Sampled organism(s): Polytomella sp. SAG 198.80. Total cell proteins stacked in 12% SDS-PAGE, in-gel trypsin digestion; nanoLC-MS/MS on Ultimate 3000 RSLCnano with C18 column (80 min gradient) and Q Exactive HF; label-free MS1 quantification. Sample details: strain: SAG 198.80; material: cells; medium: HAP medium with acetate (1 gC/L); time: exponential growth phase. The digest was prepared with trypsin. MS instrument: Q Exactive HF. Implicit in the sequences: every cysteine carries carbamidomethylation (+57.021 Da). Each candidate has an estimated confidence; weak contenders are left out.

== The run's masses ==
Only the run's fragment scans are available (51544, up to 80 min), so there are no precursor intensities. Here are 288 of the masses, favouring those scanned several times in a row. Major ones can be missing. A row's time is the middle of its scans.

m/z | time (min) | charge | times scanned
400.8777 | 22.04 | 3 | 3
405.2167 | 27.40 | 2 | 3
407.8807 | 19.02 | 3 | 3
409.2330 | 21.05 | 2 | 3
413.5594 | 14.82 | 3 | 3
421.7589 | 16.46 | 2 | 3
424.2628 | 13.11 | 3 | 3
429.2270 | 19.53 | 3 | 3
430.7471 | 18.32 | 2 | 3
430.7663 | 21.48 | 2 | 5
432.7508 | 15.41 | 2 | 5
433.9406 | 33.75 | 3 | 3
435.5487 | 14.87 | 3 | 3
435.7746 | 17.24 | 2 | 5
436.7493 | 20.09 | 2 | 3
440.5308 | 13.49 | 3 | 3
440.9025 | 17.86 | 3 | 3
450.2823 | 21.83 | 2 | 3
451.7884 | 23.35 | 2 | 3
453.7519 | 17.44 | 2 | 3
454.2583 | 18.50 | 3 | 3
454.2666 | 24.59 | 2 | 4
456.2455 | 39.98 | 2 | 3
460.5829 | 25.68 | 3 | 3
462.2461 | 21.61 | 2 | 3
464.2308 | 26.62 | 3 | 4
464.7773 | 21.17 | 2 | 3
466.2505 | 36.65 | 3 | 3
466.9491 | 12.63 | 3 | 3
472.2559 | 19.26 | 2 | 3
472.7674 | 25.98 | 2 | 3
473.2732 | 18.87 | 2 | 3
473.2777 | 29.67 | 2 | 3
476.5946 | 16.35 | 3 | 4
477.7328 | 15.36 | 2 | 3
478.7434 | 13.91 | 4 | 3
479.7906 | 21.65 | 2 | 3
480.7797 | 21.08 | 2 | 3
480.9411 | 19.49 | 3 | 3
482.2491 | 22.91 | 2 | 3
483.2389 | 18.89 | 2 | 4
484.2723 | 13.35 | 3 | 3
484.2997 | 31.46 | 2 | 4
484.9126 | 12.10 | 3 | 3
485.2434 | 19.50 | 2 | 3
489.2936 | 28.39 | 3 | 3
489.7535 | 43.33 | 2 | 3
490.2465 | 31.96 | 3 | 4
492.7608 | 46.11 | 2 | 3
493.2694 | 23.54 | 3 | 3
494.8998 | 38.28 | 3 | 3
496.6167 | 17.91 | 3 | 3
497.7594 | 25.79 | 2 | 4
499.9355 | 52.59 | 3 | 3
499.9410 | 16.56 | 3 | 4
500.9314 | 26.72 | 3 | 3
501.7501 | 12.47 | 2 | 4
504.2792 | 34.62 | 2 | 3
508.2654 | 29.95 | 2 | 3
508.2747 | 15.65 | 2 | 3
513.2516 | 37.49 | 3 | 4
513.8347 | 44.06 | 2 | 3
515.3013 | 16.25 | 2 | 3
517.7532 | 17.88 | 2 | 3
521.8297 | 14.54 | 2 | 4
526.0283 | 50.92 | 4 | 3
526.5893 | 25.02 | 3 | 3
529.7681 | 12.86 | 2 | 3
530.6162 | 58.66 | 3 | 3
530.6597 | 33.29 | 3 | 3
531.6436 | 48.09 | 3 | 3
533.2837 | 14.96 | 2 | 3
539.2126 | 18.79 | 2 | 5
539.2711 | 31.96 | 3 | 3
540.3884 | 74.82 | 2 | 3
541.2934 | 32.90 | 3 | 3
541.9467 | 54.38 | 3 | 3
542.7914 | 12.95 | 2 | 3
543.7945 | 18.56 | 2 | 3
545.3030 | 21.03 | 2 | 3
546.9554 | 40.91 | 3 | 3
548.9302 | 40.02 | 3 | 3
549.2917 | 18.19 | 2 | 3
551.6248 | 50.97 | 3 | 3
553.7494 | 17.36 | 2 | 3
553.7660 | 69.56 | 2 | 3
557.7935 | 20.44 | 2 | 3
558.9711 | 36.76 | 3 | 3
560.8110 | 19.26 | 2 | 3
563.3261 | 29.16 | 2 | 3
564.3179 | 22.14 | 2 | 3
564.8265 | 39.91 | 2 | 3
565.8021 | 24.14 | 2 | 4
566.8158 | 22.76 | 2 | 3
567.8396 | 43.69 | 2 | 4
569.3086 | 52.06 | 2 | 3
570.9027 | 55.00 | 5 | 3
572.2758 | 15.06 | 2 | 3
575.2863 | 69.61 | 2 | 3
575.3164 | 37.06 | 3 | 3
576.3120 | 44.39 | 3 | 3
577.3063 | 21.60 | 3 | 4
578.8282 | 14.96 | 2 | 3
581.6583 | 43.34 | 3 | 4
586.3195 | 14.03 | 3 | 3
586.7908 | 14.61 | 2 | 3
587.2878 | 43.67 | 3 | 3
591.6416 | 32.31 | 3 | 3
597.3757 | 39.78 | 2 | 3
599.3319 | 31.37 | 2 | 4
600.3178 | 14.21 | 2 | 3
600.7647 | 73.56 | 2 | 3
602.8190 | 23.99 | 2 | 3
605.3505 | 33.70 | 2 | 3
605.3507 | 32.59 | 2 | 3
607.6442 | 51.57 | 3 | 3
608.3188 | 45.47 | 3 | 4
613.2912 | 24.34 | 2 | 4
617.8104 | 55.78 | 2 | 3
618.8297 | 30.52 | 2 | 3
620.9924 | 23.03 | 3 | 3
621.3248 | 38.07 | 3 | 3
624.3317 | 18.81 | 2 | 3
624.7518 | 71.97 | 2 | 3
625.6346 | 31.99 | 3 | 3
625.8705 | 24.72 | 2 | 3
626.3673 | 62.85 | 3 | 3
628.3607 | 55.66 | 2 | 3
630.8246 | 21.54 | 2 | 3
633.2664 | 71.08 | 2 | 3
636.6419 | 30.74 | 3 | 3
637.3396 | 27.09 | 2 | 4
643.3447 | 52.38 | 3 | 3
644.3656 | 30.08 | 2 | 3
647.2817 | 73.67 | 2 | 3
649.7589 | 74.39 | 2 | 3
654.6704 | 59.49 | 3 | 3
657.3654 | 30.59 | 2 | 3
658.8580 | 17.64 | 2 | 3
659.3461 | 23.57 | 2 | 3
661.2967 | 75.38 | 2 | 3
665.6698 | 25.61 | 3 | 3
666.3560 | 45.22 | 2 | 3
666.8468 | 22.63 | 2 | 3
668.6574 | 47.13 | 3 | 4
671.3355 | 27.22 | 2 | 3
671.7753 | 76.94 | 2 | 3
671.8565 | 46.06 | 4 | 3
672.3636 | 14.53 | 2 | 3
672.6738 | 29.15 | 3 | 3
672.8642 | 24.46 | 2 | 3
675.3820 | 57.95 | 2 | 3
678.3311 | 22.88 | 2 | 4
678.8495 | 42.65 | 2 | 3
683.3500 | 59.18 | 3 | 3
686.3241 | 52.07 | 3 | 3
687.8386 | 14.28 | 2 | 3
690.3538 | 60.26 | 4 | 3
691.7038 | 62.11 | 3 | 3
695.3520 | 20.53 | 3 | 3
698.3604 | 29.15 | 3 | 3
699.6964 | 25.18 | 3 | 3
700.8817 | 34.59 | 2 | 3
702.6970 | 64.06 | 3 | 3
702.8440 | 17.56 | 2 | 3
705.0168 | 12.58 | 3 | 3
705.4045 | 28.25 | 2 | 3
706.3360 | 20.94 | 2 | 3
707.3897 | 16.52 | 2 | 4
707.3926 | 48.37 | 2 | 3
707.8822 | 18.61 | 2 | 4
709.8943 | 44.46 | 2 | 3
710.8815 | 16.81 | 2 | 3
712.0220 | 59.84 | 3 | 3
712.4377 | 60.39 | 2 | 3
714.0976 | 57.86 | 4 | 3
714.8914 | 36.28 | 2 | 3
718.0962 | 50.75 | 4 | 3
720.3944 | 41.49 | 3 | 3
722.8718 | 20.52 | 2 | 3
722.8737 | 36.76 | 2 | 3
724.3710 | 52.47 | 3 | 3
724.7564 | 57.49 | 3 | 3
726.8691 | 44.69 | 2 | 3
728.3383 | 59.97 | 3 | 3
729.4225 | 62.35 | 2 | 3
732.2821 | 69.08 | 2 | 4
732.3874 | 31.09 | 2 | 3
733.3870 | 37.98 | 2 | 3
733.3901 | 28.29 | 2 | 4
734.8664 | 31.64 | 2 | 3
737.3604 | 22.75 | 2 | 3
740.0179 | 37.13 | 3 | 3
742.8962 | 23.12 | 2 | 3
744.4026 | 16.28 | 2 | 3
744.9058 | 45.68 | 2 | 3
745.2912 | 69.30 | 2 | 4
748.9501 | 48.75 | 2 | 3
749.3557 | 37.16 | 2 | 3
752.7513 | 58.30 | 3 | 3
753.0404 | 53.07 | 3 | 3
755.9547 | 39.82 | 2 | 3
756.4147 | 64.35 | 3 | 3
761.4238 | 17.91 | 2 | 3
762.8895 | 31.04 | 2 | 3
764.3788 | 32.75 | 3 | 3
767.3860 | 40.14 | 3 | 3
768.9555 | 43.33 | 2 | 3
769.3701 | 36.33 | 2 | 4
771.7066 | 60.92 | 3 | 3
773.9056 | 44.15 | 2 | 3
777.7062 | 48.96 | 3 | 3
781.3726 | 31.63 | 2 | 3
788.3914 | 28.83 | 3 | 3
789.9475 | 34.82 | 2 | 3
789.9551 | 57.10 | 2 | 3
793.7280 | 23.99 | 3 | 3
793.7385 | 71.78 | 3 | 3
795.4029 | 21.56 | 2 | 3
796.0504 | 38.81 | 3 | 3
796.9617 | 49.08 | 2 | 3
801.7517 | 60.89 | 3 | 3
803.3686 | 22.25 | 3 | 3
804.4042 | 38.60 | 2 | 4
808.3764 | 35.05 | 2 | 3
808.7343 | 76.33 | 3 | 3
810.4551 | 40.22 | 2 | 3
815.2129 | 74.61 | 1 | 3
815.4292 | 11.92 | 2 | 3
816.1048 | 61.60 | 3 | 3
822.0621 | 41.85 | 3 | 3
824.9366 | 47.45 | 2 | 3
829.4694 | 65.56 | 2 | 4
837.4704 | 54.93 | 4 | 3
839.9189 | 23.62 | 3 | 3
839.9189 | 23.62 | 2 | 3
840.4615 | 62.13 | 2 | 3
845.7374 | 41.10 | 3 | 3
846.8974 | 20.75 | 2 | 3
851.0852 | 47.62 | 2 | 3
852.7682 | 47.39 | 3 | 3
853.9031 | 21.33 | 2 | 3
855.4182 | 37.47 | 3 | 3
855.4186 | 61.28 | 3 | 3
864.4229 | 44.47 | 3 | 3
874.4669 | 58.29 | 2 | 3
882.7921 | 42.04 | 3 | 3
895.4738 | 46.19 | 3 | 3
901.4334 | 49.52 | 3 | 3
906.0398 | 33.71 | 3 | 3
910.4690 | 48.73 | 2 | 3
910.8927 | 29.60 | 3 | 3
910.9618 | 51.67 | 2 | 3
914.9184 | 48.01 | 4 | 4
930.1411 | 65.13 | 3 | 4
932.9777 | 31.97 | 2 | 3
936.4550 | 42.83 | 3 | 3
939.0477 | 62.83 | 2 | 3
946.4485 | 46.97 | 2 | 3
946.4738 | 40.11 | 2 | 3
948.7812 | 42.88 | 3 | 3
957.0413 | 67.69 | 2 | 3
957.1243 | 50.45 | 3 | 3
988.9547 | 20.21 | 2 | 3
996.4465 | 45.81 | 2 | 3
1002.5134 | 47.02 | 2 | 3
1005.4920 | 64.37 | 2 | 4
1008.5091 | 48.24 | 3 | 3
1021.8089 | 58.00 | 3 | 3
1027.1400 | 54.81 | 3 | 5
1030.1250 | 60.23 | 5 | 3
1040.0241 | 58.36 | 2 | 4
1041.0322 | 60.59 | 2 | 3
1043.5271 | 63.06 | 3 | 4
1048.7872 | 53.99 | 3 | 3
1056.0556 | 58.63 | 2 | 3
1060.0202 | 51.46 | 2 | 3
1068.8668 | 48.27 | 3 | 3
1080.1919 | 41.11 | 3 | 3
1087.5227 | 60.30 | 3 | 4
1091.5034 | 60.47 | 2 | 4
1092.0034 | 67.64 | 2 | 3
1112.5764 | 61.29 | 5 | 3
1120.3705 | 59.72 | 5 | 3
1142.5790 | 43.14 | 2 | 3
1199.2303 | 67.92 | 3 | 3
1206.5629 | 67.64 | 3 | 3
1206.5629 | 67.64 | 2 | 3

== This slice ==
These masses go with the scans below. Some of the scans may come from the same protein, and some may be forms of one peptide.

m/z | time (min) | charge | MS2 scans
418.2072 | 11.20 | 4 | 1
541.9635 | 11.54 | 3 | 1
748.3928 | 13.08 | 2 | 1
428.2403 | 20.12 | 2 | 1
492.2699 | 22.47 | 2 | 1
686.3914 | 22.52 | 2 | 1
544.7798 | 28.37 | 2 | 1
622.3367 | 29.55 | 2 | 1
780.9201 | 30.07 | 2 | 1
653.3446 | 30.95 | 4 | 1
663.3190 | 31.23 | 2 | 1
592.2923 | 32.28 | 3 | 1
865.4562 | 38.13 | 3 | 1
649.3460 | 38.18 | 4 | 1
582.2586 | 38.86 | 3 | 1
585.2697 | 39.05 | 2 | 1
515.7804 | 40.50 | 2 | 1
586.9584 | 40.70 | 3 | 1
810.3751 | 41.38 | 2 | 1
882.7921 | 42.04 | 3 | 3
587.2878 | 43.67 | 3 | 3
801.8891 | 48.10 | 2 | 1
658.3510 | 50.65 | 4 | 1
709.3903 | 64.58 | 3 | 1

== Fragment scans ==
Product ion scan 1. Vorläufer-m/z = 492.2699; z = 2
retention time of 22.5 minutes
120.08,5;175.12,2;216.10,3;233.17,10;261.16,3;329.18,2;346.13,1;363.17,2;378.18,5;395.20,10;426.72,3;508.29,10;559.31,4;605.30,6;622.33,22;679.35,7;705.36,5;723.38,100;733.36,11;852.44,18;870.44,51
Plausible peptides:
* IFTNIYGR (very strong, 99%)
Peaks accounted for: F immonium 120.08, y1+ 175.12, int(TN) 216.10, a2+ 233.17, b2+ 261.16, int(TNI) 329.18, int(FTN) 363.17, y3-NH3+ 378.18, y3+ 395.20, y7-H2O++ 426.72, y4+ 508.29, y5-NH3+ 605.30, y5+ 622.33, y6+ 723.38, y7-H2O+ 852.44, y7+ 870.44

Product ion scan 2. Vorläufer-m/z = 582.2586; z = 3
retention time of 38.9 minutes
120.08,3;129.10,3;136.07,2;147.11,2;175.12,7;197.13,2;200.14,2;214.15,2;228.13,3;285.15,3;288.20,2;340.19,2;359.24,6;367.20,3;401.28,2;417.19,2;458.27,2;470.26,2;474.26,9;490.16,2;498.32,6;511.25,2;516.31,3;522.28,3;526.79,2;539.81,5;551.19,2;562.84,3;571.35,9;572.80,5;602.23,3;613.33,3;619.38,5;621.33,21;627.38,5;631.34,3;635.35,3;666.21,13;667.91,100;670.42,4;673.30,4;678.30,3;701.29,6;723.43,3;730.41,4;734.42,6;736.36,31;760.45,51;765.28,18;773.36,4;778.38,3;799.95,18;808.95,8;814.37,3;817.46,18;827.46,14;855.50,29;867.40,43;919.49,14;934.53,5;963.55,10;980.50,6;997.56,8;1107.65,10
Plausible peptides:
* KM[Oxidation]CDDVIMDFDALR (very strong, 99%)
Peaks accounted for: F immonium 120.08, y1+ 175.12, y2+ 288.20, y3+ 359.24, y4+ 474.26, int(CDDV) 490.16, b4+ 551.19, y5+ 621.33, b5+ 666.21, b6-CH4SO+ 701.29, y6+ 736.36, b6+ 765.28, b7-CH4SO+ 814.37, y7+ 867.40

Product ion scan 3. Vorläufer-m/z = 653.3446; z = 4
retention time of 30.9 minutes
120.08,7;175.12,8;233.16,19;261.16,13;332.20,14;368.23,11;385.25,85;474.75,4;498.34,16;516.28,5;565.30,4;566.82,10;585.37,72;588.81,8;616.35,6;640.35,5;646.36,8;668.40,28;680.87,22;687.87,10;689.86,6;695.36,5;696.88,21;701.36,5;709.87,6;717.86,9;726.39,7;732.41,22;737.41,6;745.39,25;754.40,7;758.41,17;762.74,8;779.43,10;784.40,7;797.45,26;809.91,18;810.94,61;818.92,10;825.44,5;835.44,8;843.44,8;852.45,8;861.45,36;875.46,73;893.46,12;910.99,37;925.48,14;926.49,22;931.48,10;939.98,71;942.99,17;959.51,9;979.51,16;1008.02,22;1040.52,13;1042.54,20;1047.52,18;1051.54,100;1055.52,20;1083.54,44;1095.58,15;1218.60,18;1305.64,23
Plausible peptides:
* LFAISGHVNRPVTVEEEM[Oxidation]SIPLR (very strong, 99%)
Peaks accounted for: F immonium 120.08, y1+ 175.12, a2+ 233.16, b2+ 261.16, b3+ 332.20, y3-NH3+ 368.23, y3+ 385.25, y4+ 498.34, y5+ 585.37, b12++ 646.36, y6-CH4SO+ 668.40, b13-H2O++ 687.87, b13++ 696.88, y12++ 709.87, b7+ 726.39, y6+ 732.41, b14-H2O++ 737.41, y7-CH4SO+ 797.45, b15++ 810.94, y7-H2O+ 843.44, y7+ 861.45, b16++ 875.46, y15++ 893.46, y16-CH4SO++ 910.99, y8-CH4SO+ 926.49, b17++ 939.98, y16++ 942.99, y19-CH4SO++ 1051.54, y9-CH4SO+ 1055.52, y19++ 1083.54, y10+ 1218.60

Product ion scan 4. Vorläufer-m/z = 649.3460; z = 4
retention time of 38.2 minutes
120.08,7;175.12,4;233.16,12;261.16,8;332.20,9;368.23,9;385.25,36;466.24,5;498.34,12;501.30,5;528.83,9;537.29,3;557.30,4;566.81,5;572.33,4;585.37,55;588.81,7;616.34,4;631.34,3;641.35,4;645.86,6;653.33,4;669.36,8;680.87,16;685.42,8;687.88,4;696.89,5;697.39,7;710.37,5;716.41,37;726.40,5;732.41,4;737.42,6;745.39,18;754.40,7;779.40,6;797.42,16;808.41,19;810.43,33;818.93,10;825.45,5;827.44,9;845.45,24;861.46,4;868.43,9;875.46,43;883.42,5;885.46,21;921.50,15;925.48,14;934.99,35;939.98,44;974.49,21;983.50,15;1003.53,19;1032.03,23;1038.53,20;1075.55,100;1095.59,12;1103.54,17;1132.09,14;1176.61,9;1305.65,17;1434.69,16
Relative to scan 3, the neutral mass is about 15.99 Da lighter. Recurring here: scan 3's b7+, b13++, b16++, b17++, y1+, y3+, y4+ and y5+. Moved by the same mass, divided by the ion's charge: that scan's y6+ to 716.41, y7+ to 845.45, y15++ to 885.46, y16++ to 934.99, y19++ to 1075.55.
Plausible peptides:
* LFAISGHVNRPVTVEEEMSIPLR (very strong, 99%)
Peaks accounted for: F immonium 120.08, y1+ 175.12, a2+ 233.16, b2+ 261.16, b3+ 332.20, y3-NH3+ 368.23, y3+ 385.25, y4+ 498.34, y5+ 585.37, b13-H2O++ 687.88, b13++ 696.89, b13++ M+1 697.39, y6+ 716.41, b7+ 726.40, b14-H2O++ 737.42, b8+ 825.45, y7-H2O+ 827.44, y7+ 845.45, b16++ 875.46, y15++ 885.46, b9-H2O+ 921.50, y16++ 934.99, b17++ 939.98, y8+ 974.49, y17++ 1003.53, y18++ 1032.03, y19++ 1075.55, b10+ 1095.59, y9+ 1103.54, y20++ 1132.09

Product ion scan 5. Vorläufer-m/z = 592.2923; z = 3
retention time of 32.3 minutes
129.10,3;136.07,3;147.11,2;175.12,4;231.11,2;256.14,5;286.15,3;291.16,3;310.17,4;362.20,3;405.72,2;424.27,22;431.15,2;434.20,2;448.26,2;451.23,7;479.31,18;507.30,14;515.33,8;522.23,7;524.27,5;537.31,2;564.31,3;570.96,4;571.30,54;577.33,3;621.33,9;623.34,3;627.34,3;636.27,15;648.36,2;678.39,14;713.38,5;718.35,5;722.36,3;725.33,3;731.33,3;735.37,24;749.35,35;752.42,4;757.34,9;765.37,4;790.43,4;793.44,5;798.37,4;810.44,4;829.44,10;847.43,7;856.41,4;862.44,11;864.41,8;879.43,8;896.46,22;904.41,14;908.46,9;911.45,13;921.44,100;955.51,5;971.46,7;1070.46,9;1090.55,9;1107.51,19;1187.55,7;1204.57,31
Plausible peptides:
* RLPGM[Oxidation]PWGENGLFER (very strong, 99%)
Peaks accounted for: y1+ 175.12, b5++ 286.15, b4+ 424.27, y3-NH3+ 434.20, y3+ 451.23, b5-CH4SO+ 507.30, y4+ 564.31, prec-CH4SO+++ 570.96, b5+ 571.30, y5+ 621.33, y6-NH3+ 718.35, y6+ 735.37, b7-CH4SO+ 790.43, y7+ 864.41, y8-NH3+ 904.41, b8+ 911.45, y8+ 921.44, y9+ 1107.51, y10-NH3+ 1187.55, y10+ 1204.57
Another precursor seems to contribute: TPAGDKLDLILNCASGK/3 at m/z 591.64, with y1+ 147.11, y3+ 291.16, y4+ 362.20, y5+ 522.23, y6+ 636.27, y7+ 749.35, y8+ 862.44, y10+ 1090.55

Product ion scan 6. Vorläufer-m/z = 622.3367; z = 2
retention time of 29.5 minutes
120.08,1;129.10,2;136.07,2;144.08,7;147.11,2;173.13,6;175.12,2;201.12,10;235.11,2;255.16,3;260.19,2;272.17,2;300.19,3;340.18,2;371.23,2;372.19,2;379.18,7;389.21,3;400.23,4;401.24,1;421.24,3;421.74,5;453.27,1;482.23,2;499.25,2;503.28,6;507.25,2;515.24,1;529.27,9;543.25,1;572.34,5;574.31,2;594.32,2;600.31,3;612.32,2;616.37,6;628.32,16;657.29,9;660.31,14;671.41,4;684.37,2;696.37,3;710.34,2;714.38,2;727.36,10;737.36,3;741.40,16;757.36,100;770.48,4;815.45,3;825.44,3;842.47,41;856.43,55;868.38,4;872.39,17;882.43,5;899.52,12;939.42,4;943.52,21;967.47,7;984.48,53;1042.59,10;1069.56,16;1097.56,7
Plausible peptides:
* GRDWIIDQIK (very strong, 98%)
Peaks accounted for: y1-H2O+ 129.10, y1+ 147.11, y2+ 260.19, y3-NH3+ 371.23, y4+ 503.28, b4+ 515.24, y5+ 616.37, b5+ 628.32, b6+ 741.40, b7+ 856.43, b8-NH3+ 967.47, b8+ 984.48, b9+ 1097.56

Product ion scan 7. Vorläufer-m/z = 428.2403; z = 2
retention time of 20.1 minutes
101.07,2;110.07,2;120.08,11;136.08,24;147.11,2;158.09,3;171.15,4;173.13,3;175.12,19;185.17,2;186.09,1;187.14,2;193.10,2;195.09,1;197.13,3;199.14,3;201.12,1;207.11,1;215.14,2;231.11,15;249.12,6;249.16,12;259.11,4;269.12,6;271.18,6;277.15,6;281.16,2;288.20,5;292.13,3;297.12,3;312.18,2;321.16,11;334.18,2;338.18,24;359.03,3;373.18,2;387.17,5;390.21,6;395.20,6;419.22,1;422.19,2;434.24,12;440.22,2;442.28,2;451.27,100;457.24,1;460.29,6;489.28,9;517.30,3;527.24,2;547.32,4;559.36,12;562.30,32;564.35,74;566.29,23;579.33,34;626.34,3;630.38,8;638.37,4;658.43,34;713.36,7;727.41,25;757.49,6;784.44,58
Plausible peptides:
* AGYIYIR (very strong, 99%)
Peaks accounted for: a2+ 101.07, Y immonium 136.08, y1-NH3+ 158.09, y1+ 175.12, int(YI-CO) 249.16, y2-NH3+ 271.18, int(YI) 277.15, y2+ 288.20, b3+ 292.13, int(GYI) 334.18, y3-NH3+ 434.24, int(YIY) 440.22, y3+ 451.27, y4-NH3+ 547.32, y4+ 564.35, y5+ 727.41, y6+ 784.44

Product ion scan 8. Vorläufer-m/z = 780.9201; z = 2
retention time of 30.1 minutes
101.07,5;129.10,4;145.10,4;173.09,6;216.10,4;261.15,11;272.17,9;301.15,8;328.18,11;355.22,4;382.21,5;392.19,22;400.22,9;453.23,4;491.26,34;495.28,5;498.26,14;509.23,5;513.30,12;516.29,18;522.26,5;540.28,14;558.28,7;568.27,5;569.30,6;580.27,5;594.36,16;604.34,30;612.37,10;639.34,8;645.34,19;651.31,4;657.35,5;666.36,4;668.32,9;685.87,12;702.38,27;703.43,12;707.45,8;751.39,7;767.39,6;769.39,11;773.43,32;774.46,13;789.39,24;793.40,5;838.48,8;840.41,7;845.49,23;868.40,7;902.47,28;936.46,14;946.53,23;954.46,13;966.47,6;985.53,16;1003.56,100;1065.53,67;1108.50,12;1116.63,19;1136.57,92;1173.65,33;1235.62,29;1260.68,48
Plausible peptides:
* TAQSGLGTAAVIVMNK (very strong, 99%)
Peaks accounted for: Q immonium 101.07, y1-H2O+ 129.10, a2+ 145.10, b2+ 173.09, int(QS) 216.10, y2+ 261.15, b3+ 301.15, y3+ 392.19, y4+ 491.26, b6-H2O+ 540.28, b6+ 558.28, y5+ 604.34, y14-H2O++ 685.87, y6+ 703.43, b9-H2O+ 769.39, y7+ 774.46, b10-H2O+ 840.41, y8+ 845.49, y9+ 946.53, y10-H2O+ 985.53, y10+ 1003.56, y11+ 1116.63, y12+ 1173.65, y13+ 1260.68
Another precursor seems to contribute: VDLVAYEKFPEPR/2 at m/z 781.91, with y2+ 272.17, b3+ 328.18, y4+ 498.26, y5+ 645.34, y7+ 902.47, y8+ 1065.53, y9+ 1136.57

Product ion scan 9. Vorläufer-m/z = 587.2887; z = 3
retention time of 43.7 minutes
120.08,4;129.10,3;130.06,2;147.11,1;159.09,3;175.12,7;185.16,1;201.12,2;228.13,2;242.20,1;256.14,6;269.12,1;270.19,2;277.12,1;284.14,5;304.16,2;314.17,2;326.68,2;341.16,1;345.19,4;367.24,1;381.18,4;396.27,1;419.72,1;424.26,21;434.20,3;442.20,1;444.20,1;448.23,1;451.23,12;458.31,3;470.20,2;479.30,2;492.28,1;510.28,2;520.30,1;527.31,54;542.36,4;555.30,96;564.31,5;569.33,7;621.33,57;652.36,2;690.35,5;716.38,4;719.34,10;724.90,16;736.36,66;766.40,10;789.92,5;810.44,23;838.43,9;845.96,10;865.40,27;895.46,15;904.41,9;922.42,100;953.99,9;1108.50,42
Against scan 5, the neutral mass is about 15.01 Da lighter. Shared peaks include that scan's b4+, y1+, y3+, y4+ and y5+.
Plausible peptides:
* RLPGMPWGEN[Deamidated]GLFER (very strong, 99%)
Peaks accounted for: F immonium 120.08, W immonium 159.09, y1+ 175.12, a2+ 242.20, int(PW-CO) 256.14, b2+ 270.19, int(FE) 277.12, int(PW) 284.14, y2+ 304.16, b6++ 326.68, int(PWG) 341.16, b3+ 367.24, a4+ 396.27, b7++ 419.72, b4+ 424.26, y3-NH3+ 434.20, b8++ 448.23, y3+ 451.23, int(PWGE) 470.20, a5+ 527.31, b5+ 555.30, y4+ 564.31, y5+ 621.33, b6+ 652.36, y6+ 736.36, a7+ 810.44, b7+ 838.43, y7+ 865.40, b8+ 895.46, y8-H2O+ 904.41, y8+ 922.42, y9+ 1108.50

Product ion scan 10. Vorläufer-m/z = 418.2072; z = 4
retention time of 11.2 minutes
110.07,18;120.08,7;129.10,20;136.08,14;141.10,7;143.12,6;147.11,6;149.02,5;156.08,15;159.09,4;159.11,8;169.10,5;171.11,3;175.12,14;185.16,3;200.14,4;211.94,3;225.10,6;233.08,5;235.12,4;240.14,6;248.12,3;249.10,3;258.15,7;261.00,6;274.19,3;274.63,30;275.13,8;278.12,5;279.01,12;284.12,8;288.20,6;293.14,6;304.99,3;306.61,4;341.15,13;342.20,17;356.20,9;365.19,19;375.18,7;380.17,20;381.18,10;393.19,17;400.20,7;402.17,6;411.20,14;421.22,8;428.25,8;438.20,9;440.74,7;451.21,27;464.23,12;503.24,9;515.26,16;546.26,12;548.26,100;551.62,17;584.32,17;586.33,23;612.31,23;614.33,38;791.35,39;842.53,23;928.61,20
Plausible peptides:
* VAKEWPPADGAPASHH (very strong, 99%)
Peaks accounted for: H immonium 110.07, b3-H2O++ 141.10, a2+ 143.12, y1+ 156.08, W immonium 159.09, int(PA) 169.10, b2+ 171.11, int(AK) 200.14, int(SH) 225.10, int(APA) 240.14, int(KE) 258.15, y5++ 274.63, y2-H2O+ 275.13, int(PAD) 284.12, y2+ 293.14, int(PADG) 341.15, b6++ 356.20, y3+ 380.17, int(PPAD) 381.18, int(PASH) 393.19, b4+ 428.25, int(PPADG) 438.20, y4+ 451.21, int(AKEW) 515.26, y5+ 548.26, a5+ 586.33, b5+ 614.33, y8+ 791.35

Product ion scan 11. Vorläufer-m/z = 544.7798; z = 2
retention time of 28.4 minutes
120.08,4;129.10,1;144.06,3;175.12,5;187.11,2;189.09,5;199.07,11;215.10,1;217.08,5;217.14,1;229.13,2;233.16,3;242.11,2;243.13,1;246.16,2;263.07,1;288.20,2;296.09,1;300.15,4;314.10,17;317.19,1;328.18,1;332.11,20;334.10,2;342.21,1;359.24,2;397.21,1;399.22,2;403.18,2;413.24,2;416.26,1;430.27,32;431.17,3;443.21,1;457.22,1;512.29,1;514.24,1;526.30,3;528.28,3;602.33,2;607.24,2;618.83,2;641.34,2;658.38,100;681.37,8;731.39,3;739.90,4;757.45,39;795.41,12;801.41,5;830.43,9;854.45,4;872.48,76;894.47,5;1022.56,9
Plausible peptides:
* DTDVIDAIAR (very strong, 99%)
Peaks accounted for: y1+ 175.12, int(DV-CO) 187.11, a2+ 189.09, b2-H2O+ 199.07, int(DV) 215.10, b2+ 217.08, y2-NH3+ 229.13, y2+ 246.16, int(IDA) 300.15, b3-H2O+ 314.10, int(DVI) 328.18, b3+ 332.11, y3-NH3+ 342.21, y3+ 359.24, int(VIDA) 399.22, a4+ 403.18, y4+ 430.27, b4+ 431.17, int(DVID) 443.21, y5-NH3+ 528.28, y6+ 658.38, y7+ 757.45, y8+ 872.48

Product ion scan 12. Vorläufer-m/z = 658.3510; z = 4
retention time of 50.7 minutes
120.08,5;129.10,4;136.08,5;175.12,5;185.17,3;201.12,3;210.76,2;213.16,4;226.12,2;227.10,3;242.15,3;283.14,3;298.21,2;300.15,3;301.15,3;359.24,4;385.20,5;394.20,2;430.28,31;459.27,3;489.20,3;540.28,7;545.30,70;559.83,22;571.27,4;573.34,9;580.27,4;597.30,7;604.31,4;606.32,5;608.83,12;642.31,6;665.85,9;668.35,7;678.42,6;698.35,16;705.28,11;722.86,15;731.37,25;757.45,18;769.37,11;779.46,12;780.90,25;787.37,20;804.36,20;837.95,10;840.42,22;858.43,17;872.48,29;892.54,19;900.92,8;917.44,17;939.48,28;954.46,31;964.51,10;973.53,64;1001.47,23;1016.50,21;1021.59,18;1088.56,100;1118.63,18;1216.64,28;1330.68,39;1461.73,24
Against scan 8, the neutral mass is about 1069.55 Da heavier. Shared peaks include scan 8's b3+. Shifted by that mass: that scan's y2+ to 1330.68 (y12+ here), y3+ to 1461.73 (y13+ here).
Plausible peptides:
* TAQSGLGTAAVIVMNKDTDVIDAIAR (very strong, 99%)
Peaks accounted for: y1+ 175.12, int(VI-CO) 185.17, int(VI) 213.16, int(AAV) 242.15, b3-H2O+ 283.14, int(IDA) 300.15, b3+ 301.15, y3+ 359.24, y4+ 430.28, b6-H2O+ 540.28, y5+ 545.30, b7-H2O+ 597.30, y11++ 608.83, y12++ 665.85, b8-H2O+ 698.35, y13-NH3++ 722.86, y13++ 731.37, y7+ 757.45, b9-H2O+ 769.37, y14++ 780.90, b10-H2O+ 840.42, b10+ 858.43, y8+ 872.48, b11-H2O+ 939.48, y9+ 973.53, y10+ 1088.56, y11+ 1216.64, y12+ 1330.68, y13+ 1461.73

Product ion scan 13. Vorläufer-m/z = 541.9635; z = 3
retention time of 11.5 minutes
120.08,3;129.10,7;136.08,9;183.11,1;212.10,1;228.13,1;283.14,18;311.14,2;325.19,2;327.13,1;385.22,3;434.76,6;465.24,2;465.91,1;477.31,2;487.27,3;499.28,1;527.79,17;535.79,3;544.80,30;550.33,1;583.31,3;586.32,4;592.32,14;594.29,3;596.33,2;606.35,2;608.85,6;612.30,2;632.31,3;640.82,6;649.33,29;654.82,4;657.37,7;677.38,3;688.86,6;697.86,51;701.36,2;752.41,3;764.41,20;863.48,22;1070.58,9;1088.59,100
Plausible peptides:
* YFPKPQVSAETTKK (very strong, 99%)
Peaks accounted for: F immonium 120.08, y1-H2O+ 129.10, Y immonium 136.08, int(QV) 228.13, a2+ 283.14, b2+ 311.14, int(PQV) 325.19, b8-H2O++ 465.24, y4+ 477.31, y9-H2O++ 487.27, y10-H2O++ 535.79, y10++ 544.80, y5+ 606.35, y11++ 608.85, int(PQVSAE) 612.30, y12++ 657.37, y6+ 677.38, y7+ 764.41, y8+ 863.48, y10-H2O+ 1070.58, y10+ 1088.59

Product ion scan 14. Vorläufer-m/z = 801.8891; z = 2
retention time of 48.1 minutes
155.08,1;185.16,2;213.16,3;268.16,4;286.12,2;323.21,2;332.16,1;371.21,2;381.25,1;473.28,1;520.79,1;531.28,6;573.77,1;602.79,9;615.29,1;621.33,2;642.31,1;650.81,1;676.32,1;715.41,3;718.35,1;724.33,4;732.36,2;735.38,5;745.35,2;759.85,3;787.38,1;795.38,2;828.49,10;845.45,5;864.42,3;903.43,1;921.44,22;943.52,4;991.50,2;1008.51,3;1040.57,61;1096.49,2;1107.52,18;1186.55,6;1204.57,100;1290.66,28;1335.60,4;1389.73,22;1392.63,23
Relative to scan 5, the neutral mass is about 172.09 Da lighter. Shared peaks include scan 5's y5+, y6+, y7+, y8+, y9+ and y10+.
Plausible peptides:
* LPGMPWGENGLFER (very strong, 99%)
Peaks accounted for: int(PG) 155.08, b3+ 268.16, int(PGM) 286.12, y10++ 602.79, y5+ 621.33, y6-NH3+ 718.35, y6+ 735.38, y13++ 745.35, y7+ 864.42, y8-H2O+ 903.43, y8+ 921.44, y9+ 1107.52, y10-H2O+ 1186.55, y10+ 1204.57, y11+ 1335.60, y12+ 1392.63

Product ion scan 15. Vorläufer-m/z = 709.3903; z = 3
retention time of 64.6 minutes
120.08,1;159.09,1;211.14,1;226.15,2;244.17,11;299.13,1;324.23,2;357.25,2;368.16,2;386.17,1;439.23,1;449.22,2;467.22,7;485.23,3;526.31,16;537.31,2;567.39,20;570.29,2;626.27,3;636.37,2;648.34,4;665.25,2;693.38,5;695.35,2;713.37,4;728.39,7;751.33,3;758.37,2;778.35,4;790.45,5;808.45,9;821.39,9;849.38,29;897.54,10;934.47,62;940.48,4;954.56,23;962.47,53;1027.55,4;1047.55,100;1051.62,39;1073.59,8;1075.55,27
Plausible peptides:
* GGWDNLLAIIPGGSSVPLLPK + a sodium ion in place of a proton (+21.982 Da) (site open) (strong, 90%)
Peaks accounted for: W immonium 159.09, int(IP) 211.14, y2-H2O+ 226.15, y2+ 244.17, int(PGGS) 299.13, int(IIP) 324.23, y3+ 357.25, int(PGGSS) 386.17, int(PGGSSV) 485.23, y11++ 526.31, y5+ 567.39, b7+ 778.35, a8+ 821.39, b8+ 849.38, y9+ 897.54, a9+ 934.47, y10+ 954.56, b9+ 962.47, a10+ 1047.55, y11+ 1051.62, b10+ 1075.55

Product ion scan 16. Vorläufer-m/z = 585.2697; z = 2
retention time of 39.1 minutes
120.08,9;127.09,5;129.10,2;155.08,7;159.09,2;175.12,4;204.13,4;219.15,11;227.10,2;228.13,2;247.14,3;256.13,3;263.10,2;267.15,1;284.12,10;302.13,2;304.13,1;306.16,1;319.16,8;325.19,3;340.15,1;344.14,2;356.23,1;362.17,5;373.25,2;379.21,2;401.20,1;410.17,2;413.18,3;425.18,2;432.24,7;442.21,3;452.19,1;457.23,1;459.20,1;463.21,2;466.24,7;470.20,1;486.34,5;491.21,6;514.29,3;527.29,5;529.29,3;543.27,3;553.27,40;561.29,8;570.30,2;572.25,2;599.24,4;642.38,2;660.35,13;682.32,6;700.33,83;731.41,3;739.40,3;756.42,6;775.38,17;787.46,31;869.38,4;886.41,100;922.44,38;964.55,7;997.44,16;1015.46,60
Plausible peptides:
* GPEWFSSFGR (very strong, 99%)
Peaks accounted for: F immonium 120.08, a2+ 127.09, b2+ 155.08, W immonium 159.09, y1+ 175.12, int(PE) 227.10, a3+ 256.13, b3+ 284.12, y3+ 379.21, int(PEW) 413.18, a4+ 442.21, b4-H2O+ 452.19, y4+ 466.24, b4+ 470.20, y5+ 553.27, y6+ 700.33, y7+ 886.41, y8-H2O+ 997.44, y8+ 1015.46
Another precursor seems to contribute: VFFDVEIDGK/2 at m/z 584.79, with y2+ 204.13, b2+ 247.14, y3+ 319.16, y4+ 432.24, y5+ 561.29, y6+ 660.35, y7+ 775.38, y8+ 922.44

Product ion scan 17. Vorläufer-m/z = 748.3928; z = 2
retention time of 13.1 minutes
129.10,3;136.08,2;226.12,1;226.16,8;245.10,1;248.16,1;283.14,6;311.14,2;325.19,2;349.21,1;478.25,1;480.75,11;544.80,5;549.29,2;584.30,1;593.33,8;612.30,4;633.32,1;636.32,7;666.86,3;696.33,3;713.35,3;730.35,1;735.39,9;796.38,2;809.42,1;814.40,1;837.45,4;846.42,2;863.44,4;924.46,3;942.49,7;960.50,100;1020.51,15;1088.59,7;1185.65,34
Compared with scan 13, this peptide measures about 128.10 Da lighter. Recurring here: scan 13's b2+. Shifted by that mass: scan 13's y4+ to 349.21 (y3+ here), y5+ to 478.25 (y4+ here), y6+ to 549.29 (y5+ here), y7+ to 636.32 (y6+ here), y8+ to 735.39 (y7+ here).
Plausible peptides:
* YFPKPQVSAETTK (very strong, 99%)
Peaks accounted for: y1-H2O+ 129.10, Y immonium 136.08, int(PQ) 226.12, int(PK) 226.16, y2+ 248.16, a2+ 283.14, b2+ 311.14, int(PQV) 325.19, y3+ 349.21, y4+ 478.25, y9++ 480.75, y10++ 544.80, y5+ 549.29, y11++ 593.33, int(PQVSAE) 612.30, y6+ 636.32, y12++ 666.86, y7+ 735.39, y8-NH3+ 846.42, y8+ 863.44, y9-H2O+ 942.49, y9+ 960.50, y10+ 1088.59, y11+ 1185.65

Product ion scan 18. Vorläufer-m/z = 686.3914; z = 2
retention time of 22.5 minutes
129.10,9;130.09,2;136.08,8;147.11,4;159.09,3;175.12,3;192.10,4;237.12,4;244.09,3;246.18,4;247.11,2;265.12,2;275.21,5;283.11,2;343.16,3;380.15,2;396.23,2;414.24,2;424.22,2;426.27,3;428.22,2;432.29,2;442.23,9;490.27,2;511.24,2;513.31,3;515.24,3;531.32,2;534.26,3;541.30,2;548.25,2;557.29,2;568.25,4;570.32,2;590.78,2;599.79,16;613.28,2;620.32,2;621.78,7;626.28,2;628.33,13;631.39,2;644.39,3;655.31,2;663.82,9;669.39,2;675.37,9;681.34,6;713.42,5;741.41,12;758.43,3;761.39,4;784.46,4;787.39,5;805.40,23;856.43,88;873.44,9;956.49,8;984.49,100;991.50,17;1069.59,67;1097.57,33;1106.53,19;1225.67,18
Compared with scan 6, this peptide measures about 128.11 Da heavier. The peaks in common include that scan's b4+, b5+, b6+, b7+, b8+, b9+ and y1+. Moved by the same mass: scan 6's y4+ to 631.39 (y5+ here).
Plausible peptides:
* GRDWIIDQIKK (very strong, 99%)
Peaks accounted for: y1-H2O+ 129.10, y1-NH3+ 130.09, y1+ 147.11, W immonium 159.09, int(DQ) 244.09, y2+ 275.21, y8-H2O++ 513.31, b4+ 515.24, b5+ 628.33, y5+ 631.39, b6+ 741.41, b7+ 856.43, b8+ 984.49, a9+ 1069.59, b9+ 1097.57, b10+ 1225.67

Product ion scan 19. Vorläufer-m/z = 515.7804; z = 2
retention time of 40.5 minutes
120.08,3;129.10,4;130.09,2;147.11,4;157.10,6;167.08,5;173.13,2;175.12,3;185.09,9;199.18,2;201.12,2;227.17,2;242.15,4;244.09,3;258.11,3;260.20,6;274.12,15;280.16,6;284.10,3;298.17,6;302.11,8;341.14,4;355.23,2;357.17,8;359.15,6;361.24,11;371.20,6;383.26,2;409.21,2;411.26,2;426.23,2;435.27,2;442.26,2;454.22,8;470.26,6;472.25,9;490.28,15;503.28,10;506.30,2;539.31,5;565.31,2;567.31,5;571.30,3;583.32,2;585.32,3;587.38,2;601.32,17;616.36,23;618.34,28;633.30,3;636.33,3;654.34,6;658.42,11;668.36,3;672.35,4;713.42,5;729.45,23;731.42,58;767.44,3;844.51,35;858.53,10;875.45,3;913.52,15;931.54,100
Against scan 6, the neutral mass is about 213.11 Da lighter. Shared peaks include that scan's y1+, y2+, y4+ and y5+.
Plausible peptides:
* DWIIDQIK (very strong, 99%)
Peaks accounted for: y1-H2O+ 129.10, y1-NH3+ 130.09, y1+ 147.11, y2+ 260.20, a2+ 274.12, b2-H2O+ 284.10, b2+ 302.11, y4+ 503.28, y5+ 616.36, y6+ 729.45

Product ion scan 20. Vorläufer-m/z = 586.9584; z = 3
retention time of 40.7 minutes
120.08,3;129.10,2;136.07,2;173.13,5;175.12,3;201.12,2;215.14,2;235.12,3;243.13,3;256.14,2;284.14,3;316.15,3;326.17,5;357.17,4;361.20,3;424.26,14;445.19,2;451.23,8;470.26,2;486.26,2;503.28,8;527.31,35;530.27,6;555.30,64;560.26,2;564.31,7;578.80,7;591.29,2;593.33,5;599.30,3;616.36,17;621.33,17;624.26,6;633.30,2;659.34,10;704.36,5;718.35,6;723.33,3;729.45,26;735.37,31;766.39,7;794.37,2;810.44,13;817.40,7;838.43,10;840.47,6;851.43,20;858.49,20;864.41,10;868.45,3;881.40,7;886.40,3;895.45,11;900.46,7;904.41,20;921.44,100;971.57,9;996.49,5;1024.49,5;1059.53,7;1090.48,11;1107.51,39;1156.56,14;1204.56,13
Relative to scan 9, the neutral mass is about 0.99 Da lighter. The peaks in common include scan 9's b4+, b5+, b7+, b8+, y1+, y3+, y4+ and y5+. Moved by the same mass: that scan's y6+ to 735.37, y7+ to 864.41, y8+ to 921.44, y9+ to 1107.51.
Plausible peptides:
* RLPGMPWGENGLFER (very strong, 99%)
Peaks accounted for: F immonium 120.08, y1+ 175.12, int(PW-CO) 256.14, int(PW) 284.14, b4+ 424.26, y3+ 451.23, a5+ 527.31, b5+ 555.30, y4+ 564.31, y5+ 621.33, y6-NH3+ 718.35, y6+ 735.37, a7+ 810.44, b7+ 838.43, y7+ 864.41, b8+ 895.45, y8-NH3+ 904.41, y8+ 921.44, b9+ 1024.49, y9-NH3+ 1090.48, y9+ 1107.51, y10+ 1204.56

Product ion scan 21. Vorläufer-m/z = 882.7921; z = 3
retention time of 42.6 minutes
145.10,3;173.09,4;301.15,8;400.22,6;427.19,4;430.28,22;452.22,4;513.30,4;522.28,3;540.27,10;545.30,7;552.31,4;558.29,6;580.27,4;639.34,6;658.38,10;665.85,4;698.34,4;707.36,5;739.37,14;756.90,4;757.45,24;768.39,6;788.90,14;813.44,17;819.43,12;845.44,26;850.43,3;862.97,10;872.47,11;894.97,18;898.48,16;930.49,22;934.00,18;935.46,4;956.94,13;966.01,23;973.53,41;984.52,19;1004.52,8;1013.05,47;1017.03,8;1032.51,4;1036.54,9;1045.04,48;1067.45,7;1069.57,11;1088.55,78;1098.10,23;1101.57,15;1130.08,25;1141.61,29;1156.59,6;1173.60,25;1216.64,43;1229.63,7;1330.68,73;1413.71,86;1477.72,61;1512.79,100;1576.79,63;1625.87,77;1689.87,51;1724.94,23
Against scan 12, the neutral mass is about 15.98 Da heavier. Shared peaks include scan 12's y5+, y7+, y8+, y9+, y10+, y11+, y12+ and y12++. Moved by the same mass, divided by the ion's charge: that scan's y13+ to 1477.72, y13++ to 739.37, y14++ to 788.90.
Plausible peptides:
* TAQSGLGTAAVIVM[Oxidation]NKDTDVIDAIAR (very strong, 99%)
Peaks accounted for: a2+ 145.10, b2+ 173.09, b3+ 301.15, b5-H2O+ 427.19, y4+ 430.28, b6-H2O+ 540.27, y5+ 545.30, b6+ 558.29, y6+ 658.38, y12++ 665.85, b8-H2O+ 698.34, y13-CH4SO++ 707.36, y13++ 739.37, y14-CH4SO++ 756.90, y7+ 757.45, y14++ 788.90, y15-CH4SO++ 813.44, y15++ 845.44, y16-CH4SO++ 862.97, y8+ 872.47, y16++ 894.97, y17++ 930.49, y18++ 966.01, y9+ 973.53, y20-CH4SO++ 1013.05, y20-NH3++ 1036.54, y20++ 1045.04, y10+ 1088.55, y21++ 1101.57, y22++ 1130.08, y23-CH4SO++ 1141.61, y23++ 1173.60, y11+ 1216.64, y12+ 1330.68, b15-NH3+ 1413.71, y13+ 1477.72, y14-CH4SO+ 1512.79, y14+ 1576.79, y15-CH4SO+ 1625.87, y15+ 1689.87, y16-CH4SO+ 1724.94

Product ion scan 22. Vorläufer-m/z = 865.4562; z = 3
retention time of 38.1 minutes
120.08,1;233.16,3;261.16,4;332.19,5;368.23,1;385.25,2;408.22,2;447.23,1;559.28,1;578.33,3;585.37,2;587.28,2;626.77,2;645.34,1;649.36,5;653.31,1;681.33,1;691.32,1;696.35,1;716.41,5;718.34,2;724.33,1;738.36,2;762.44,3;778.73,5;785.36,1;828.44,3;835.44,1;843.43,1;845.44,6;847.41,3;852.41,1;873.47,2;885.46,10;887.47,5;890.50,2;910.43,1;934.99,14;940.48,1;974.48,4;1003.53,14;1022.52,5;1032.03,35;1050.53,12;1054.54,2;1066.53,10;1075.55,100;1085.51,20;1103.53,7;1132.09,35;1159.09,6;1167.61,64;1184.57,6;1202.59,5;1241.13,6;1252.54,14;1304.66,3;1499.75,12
The same neutral mass as scan 4, at another charge and at about the same time. Recurring here: that scan's y8+, y9+, y15++, y16++, y17++, y18++, y19++ and y20++.
Plausible peptides:
* LFAISGHVNRPVTVEEEMSIPLR (very strong, 99%)
Peaks accounted for: F immonium 120.08, a2+ 233.16, b2+ 261.16, b3+ 332.19, y3-NH3+ 368.23, y3+ 385.25, y5+ 585.37, y6+ 716.41, y14++ 828.44, y15++ 885.46, y16++ 934.99, y8+ 974.48, y17++ 1003.53, y18++ 1032.03, y19-H2O++ 1066.53, y19++ 1075.55, y9+ 1103.53, y20++ 1132.09, y21-NH3++ 1159.09, y21++ 1167.61, y10+ 1202.59, y22++ 1241.13, y13+ 1499.75

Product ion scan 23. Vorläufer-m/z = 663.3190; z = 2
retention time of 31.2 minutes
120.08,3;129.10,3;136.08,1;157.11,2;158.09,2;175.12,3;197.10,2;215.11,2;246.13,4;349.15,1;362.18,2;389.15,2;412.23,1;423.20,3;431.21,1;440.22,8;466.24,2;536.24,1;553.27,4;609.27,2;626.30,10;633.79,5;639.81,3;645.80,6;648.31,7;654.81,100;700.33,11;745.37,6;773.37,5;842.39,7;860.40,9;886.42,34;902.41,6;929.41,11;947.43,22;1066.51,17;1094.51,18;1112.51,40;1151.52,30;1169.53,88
Compared with scan 16, this peptide measures about 156.10 Da heavier. Recurring here: scan 16's y1+, y4+, y5+, y6+ and y7+. Moved by the same mass: that scan's b3+ to 440.22 (b4+ here), b4+ to 626.30 (b5+ here).
Plausible peptides:
* RGPEWFSSFGR (very strong, 99%)
Peaks accounted for: F immonium 120.08, y1-H2O+ 157.11, y1-NH3+ 158.09, y1+ 175.12, b2-NH3+ 197.10, y2-NH3+ 215.11, y3-NH3+ 362.18, a4+ 412.23, b4-NH3+ 423.20, b4+ 440.22, y4+ 466.24, y5-NH3+ 536.24, y5+ 553.27, b5-NH3+ 609.27, b5+ 626.30, prec-NH3++ 654.81, y6+ 700.33, a6+ 745.37, b6+ 773.37, b7-H2O+ 842.39, b7+ 860.40, y7+ 886.42, b8-H2O+ 929.41, b8+ 947.43, b9+ 1094.51, y9+ 1112.51, b10+ 1151.52, y10+ 1169.53

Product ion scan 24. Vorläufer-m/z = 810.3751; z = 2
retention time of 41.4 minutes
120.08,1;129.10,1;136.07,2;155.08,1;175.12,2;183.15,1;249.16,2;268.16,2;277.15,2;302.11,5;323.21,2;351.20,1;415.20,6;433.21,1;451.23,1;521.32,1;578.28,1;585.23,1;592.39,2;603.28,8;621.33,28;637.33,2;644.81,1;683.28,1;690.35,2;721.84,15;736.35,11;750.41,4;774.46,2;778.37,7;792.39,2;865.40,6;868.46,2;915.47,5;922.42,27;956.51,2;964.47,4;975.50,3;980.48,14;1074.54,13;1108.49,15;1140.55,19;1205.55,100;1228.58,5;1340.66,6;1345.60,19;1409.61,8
Against scan 14, the neutral mass is about 16.97 Da heavier. Shared peaks include that scan's b3+ and y5+. Shifted by that mass: that scan's y12+ to 1409.61.
Plausible peptides:
* LPGM[Oxidation]PWGEN[Deamidated]GLFER (very strong, 99%)
Peaks accounted for: F immonium 120.08, int(PG) 155.08, y1+ 175.12, a2+ 183.15, b3+ 268.16, int(PGM[Oxidation]) 302.11, b4-CH4SO+ 351.20, b4+ 415.20, y7++ 433.21, y3+ 451.23, int(PWGEN[Deamidated]) 585.23, y10++ 603.28, y5+ 621.33, y6+ 736.35, prec-CH4SO++ 778.37, y7+ 865.40, y8+ 922.42, y9+ 1108.49, y10+ 1205.55, y12+ 1409.61

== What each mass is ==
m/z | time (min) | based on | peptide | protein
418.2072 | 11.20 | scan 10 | VAKEWPPADGAPASHH | Uncharacterized protein (A0A7S0YDU0)
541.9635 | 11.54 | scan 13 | YFPKPQVSAETTKK | Uncharacterized protein (A0A7S0YDU0)
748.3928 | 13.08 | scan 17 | YFPKPQVSAETTK | Uncharacterized protein (A0A7S0YDU0)
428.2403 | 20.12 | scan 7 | AGYIYIR | NADH dehydrogenase [ubiquinone] flavoprotein 1, mitochondrial (A0A7S0V3A3)
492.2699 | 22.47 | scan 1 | IFTNIYGR | NADH dehydrogenase [ubiquinone] flavoprotein 1, mitochondrial (A0A7S0V3A3)
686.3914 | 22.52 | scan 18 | GRDWIIDQIKK | NADH dehydrogenase [ubiquinone] flavoprotein 1, mitochondrial (A0A7S0V3A3)
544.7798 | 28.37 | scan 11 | DTDVIDAIAR | NADH dehydrogenase [ubiquinone] flavoprotein 1, mitochondrial (A0A7S0V3A3)
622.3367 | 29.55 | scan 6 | GRDWIIDQIK | NADH dehydrogenase [ubiquinone] flavoprotein 1, mitochondrial (A0A7S0V3A3)
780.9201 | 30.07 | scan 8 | TAQSGLGTAAVIVMNK | NADH dehydrogenase [ubiquinone] flavoprotein 1, mitochondrial (A0A7S0V3A3)
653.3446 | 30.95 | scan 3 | LFAISGHVNRPVTVEEEM[Oxidation]SIPLR | NADH dehydrogenase [ubiquinone] flavoprotein 1, mitochondrial (A0A7S0V3A3)
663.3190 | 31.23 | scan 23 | RGPEWFSSFGR | NADH dehydrogenase [ubiquinone] flavoprotein 1, mitochondrial (A0A7S0V3A3)
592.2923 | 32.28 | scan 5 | RLPGM[Oxidation]PWGENGLFER | Uncharacterized protein (A0A7S0YDU0)
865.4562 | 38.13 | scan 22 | LFAISGHVNRPVTVEEEMSIPLR | NADH dehydrogenase [ubiquinone] flavoprotein 1, mitochondrial (A0A7S0V3A3)
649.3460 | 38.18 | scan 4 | LFAISGHVNRPVTVEEEMSIPLR | NADH dehydrogenase [ubiquinone] flavoprotein 1, mitochondrial (A0A7S0V3A3)
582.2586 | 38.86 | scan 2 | KM[Oxidation]CDDVIMDFDALR | NADH dehydrogenase [ubiquinone] flavoprotein 1, mitochondrial (A0A7S0V3A3)
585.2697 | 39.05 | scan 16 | GPEWFSSFGR | NADH dehydrogenase [ubiquinone] flavoprotein 1, mitochondrial (A0A7S0V3A3)
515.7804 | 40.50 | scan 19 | DWIIDQIK | NADH dehydrogenase [ubiquinone] flavoprotein 1, mitochondrial (A0A7S0V3A3)
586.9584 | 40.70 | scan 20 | RLPGMPWGENGLFER | Uncharacterized protein (A0A7S0YDU0)
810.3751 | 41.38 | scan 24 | LPGM[Oxidation]PWGEN[Deamidated]GLFER | Uncharacterized protein (A0A7S0YDU0)
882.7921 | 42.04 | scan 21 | TAQSGLGTAAVIVM[Oxidation]NKDTDVIDAIAR | NADH dehydrogenase [ubiquinone] flavoprotein 1, mitochondrial (A0A7S0V3A3)
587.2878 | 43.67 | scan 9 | RLPGMPWGEN[Deamidated]GLFER | Uncharacterized protein (A0A7S0YDU0)
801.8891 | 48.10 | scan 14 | LPGMPWGENGLFER | Uncharacterized protein (A0A7S0YDU0)
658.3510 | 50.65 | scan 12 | TAQSGLGTAAVIVMNKDTDVIDAIAR | NADH dehydrogenase [ubiquinone] flavoprotein 1, mitochondrial (A0A7S0V3A3)
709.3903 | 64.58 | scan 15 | GGWDNLLAIIPGGSSVPLLPK with a sodium ion in place of a proton (+21.982 Da); the site is not settled | NADH dehydrogenase [ubiquinone] flavoprotein 1, mitochondrial (A0A7S0V3A3)

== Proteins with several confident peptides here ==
- Scans 1, 2, 3, 4, 6, 7, 8, 11, 12, 15, 16, 18, 19, 21, 22 and 23: 13 peptides of NADH dehydrogenase [ubiquinone] flavoprotein 1, mitochondrial (PPAR00522_LOCUS14001, A0A7S0V3A3, Polytomella parva). These scans cover residues 46-53, 77-87, 158-164, 262-272, 280-302 and 314-374 of its 466 residues.
- Scans 5, 9, 10, 13, 14, 17, 20 and 24: 5 peptides of Uncharacterized protein (PPAR00522_LOCUS7247, A0A7S0YDU0, Polytomella parva). These scans cover residues 33-46, 92-106 and 110-125 of its 125 residues.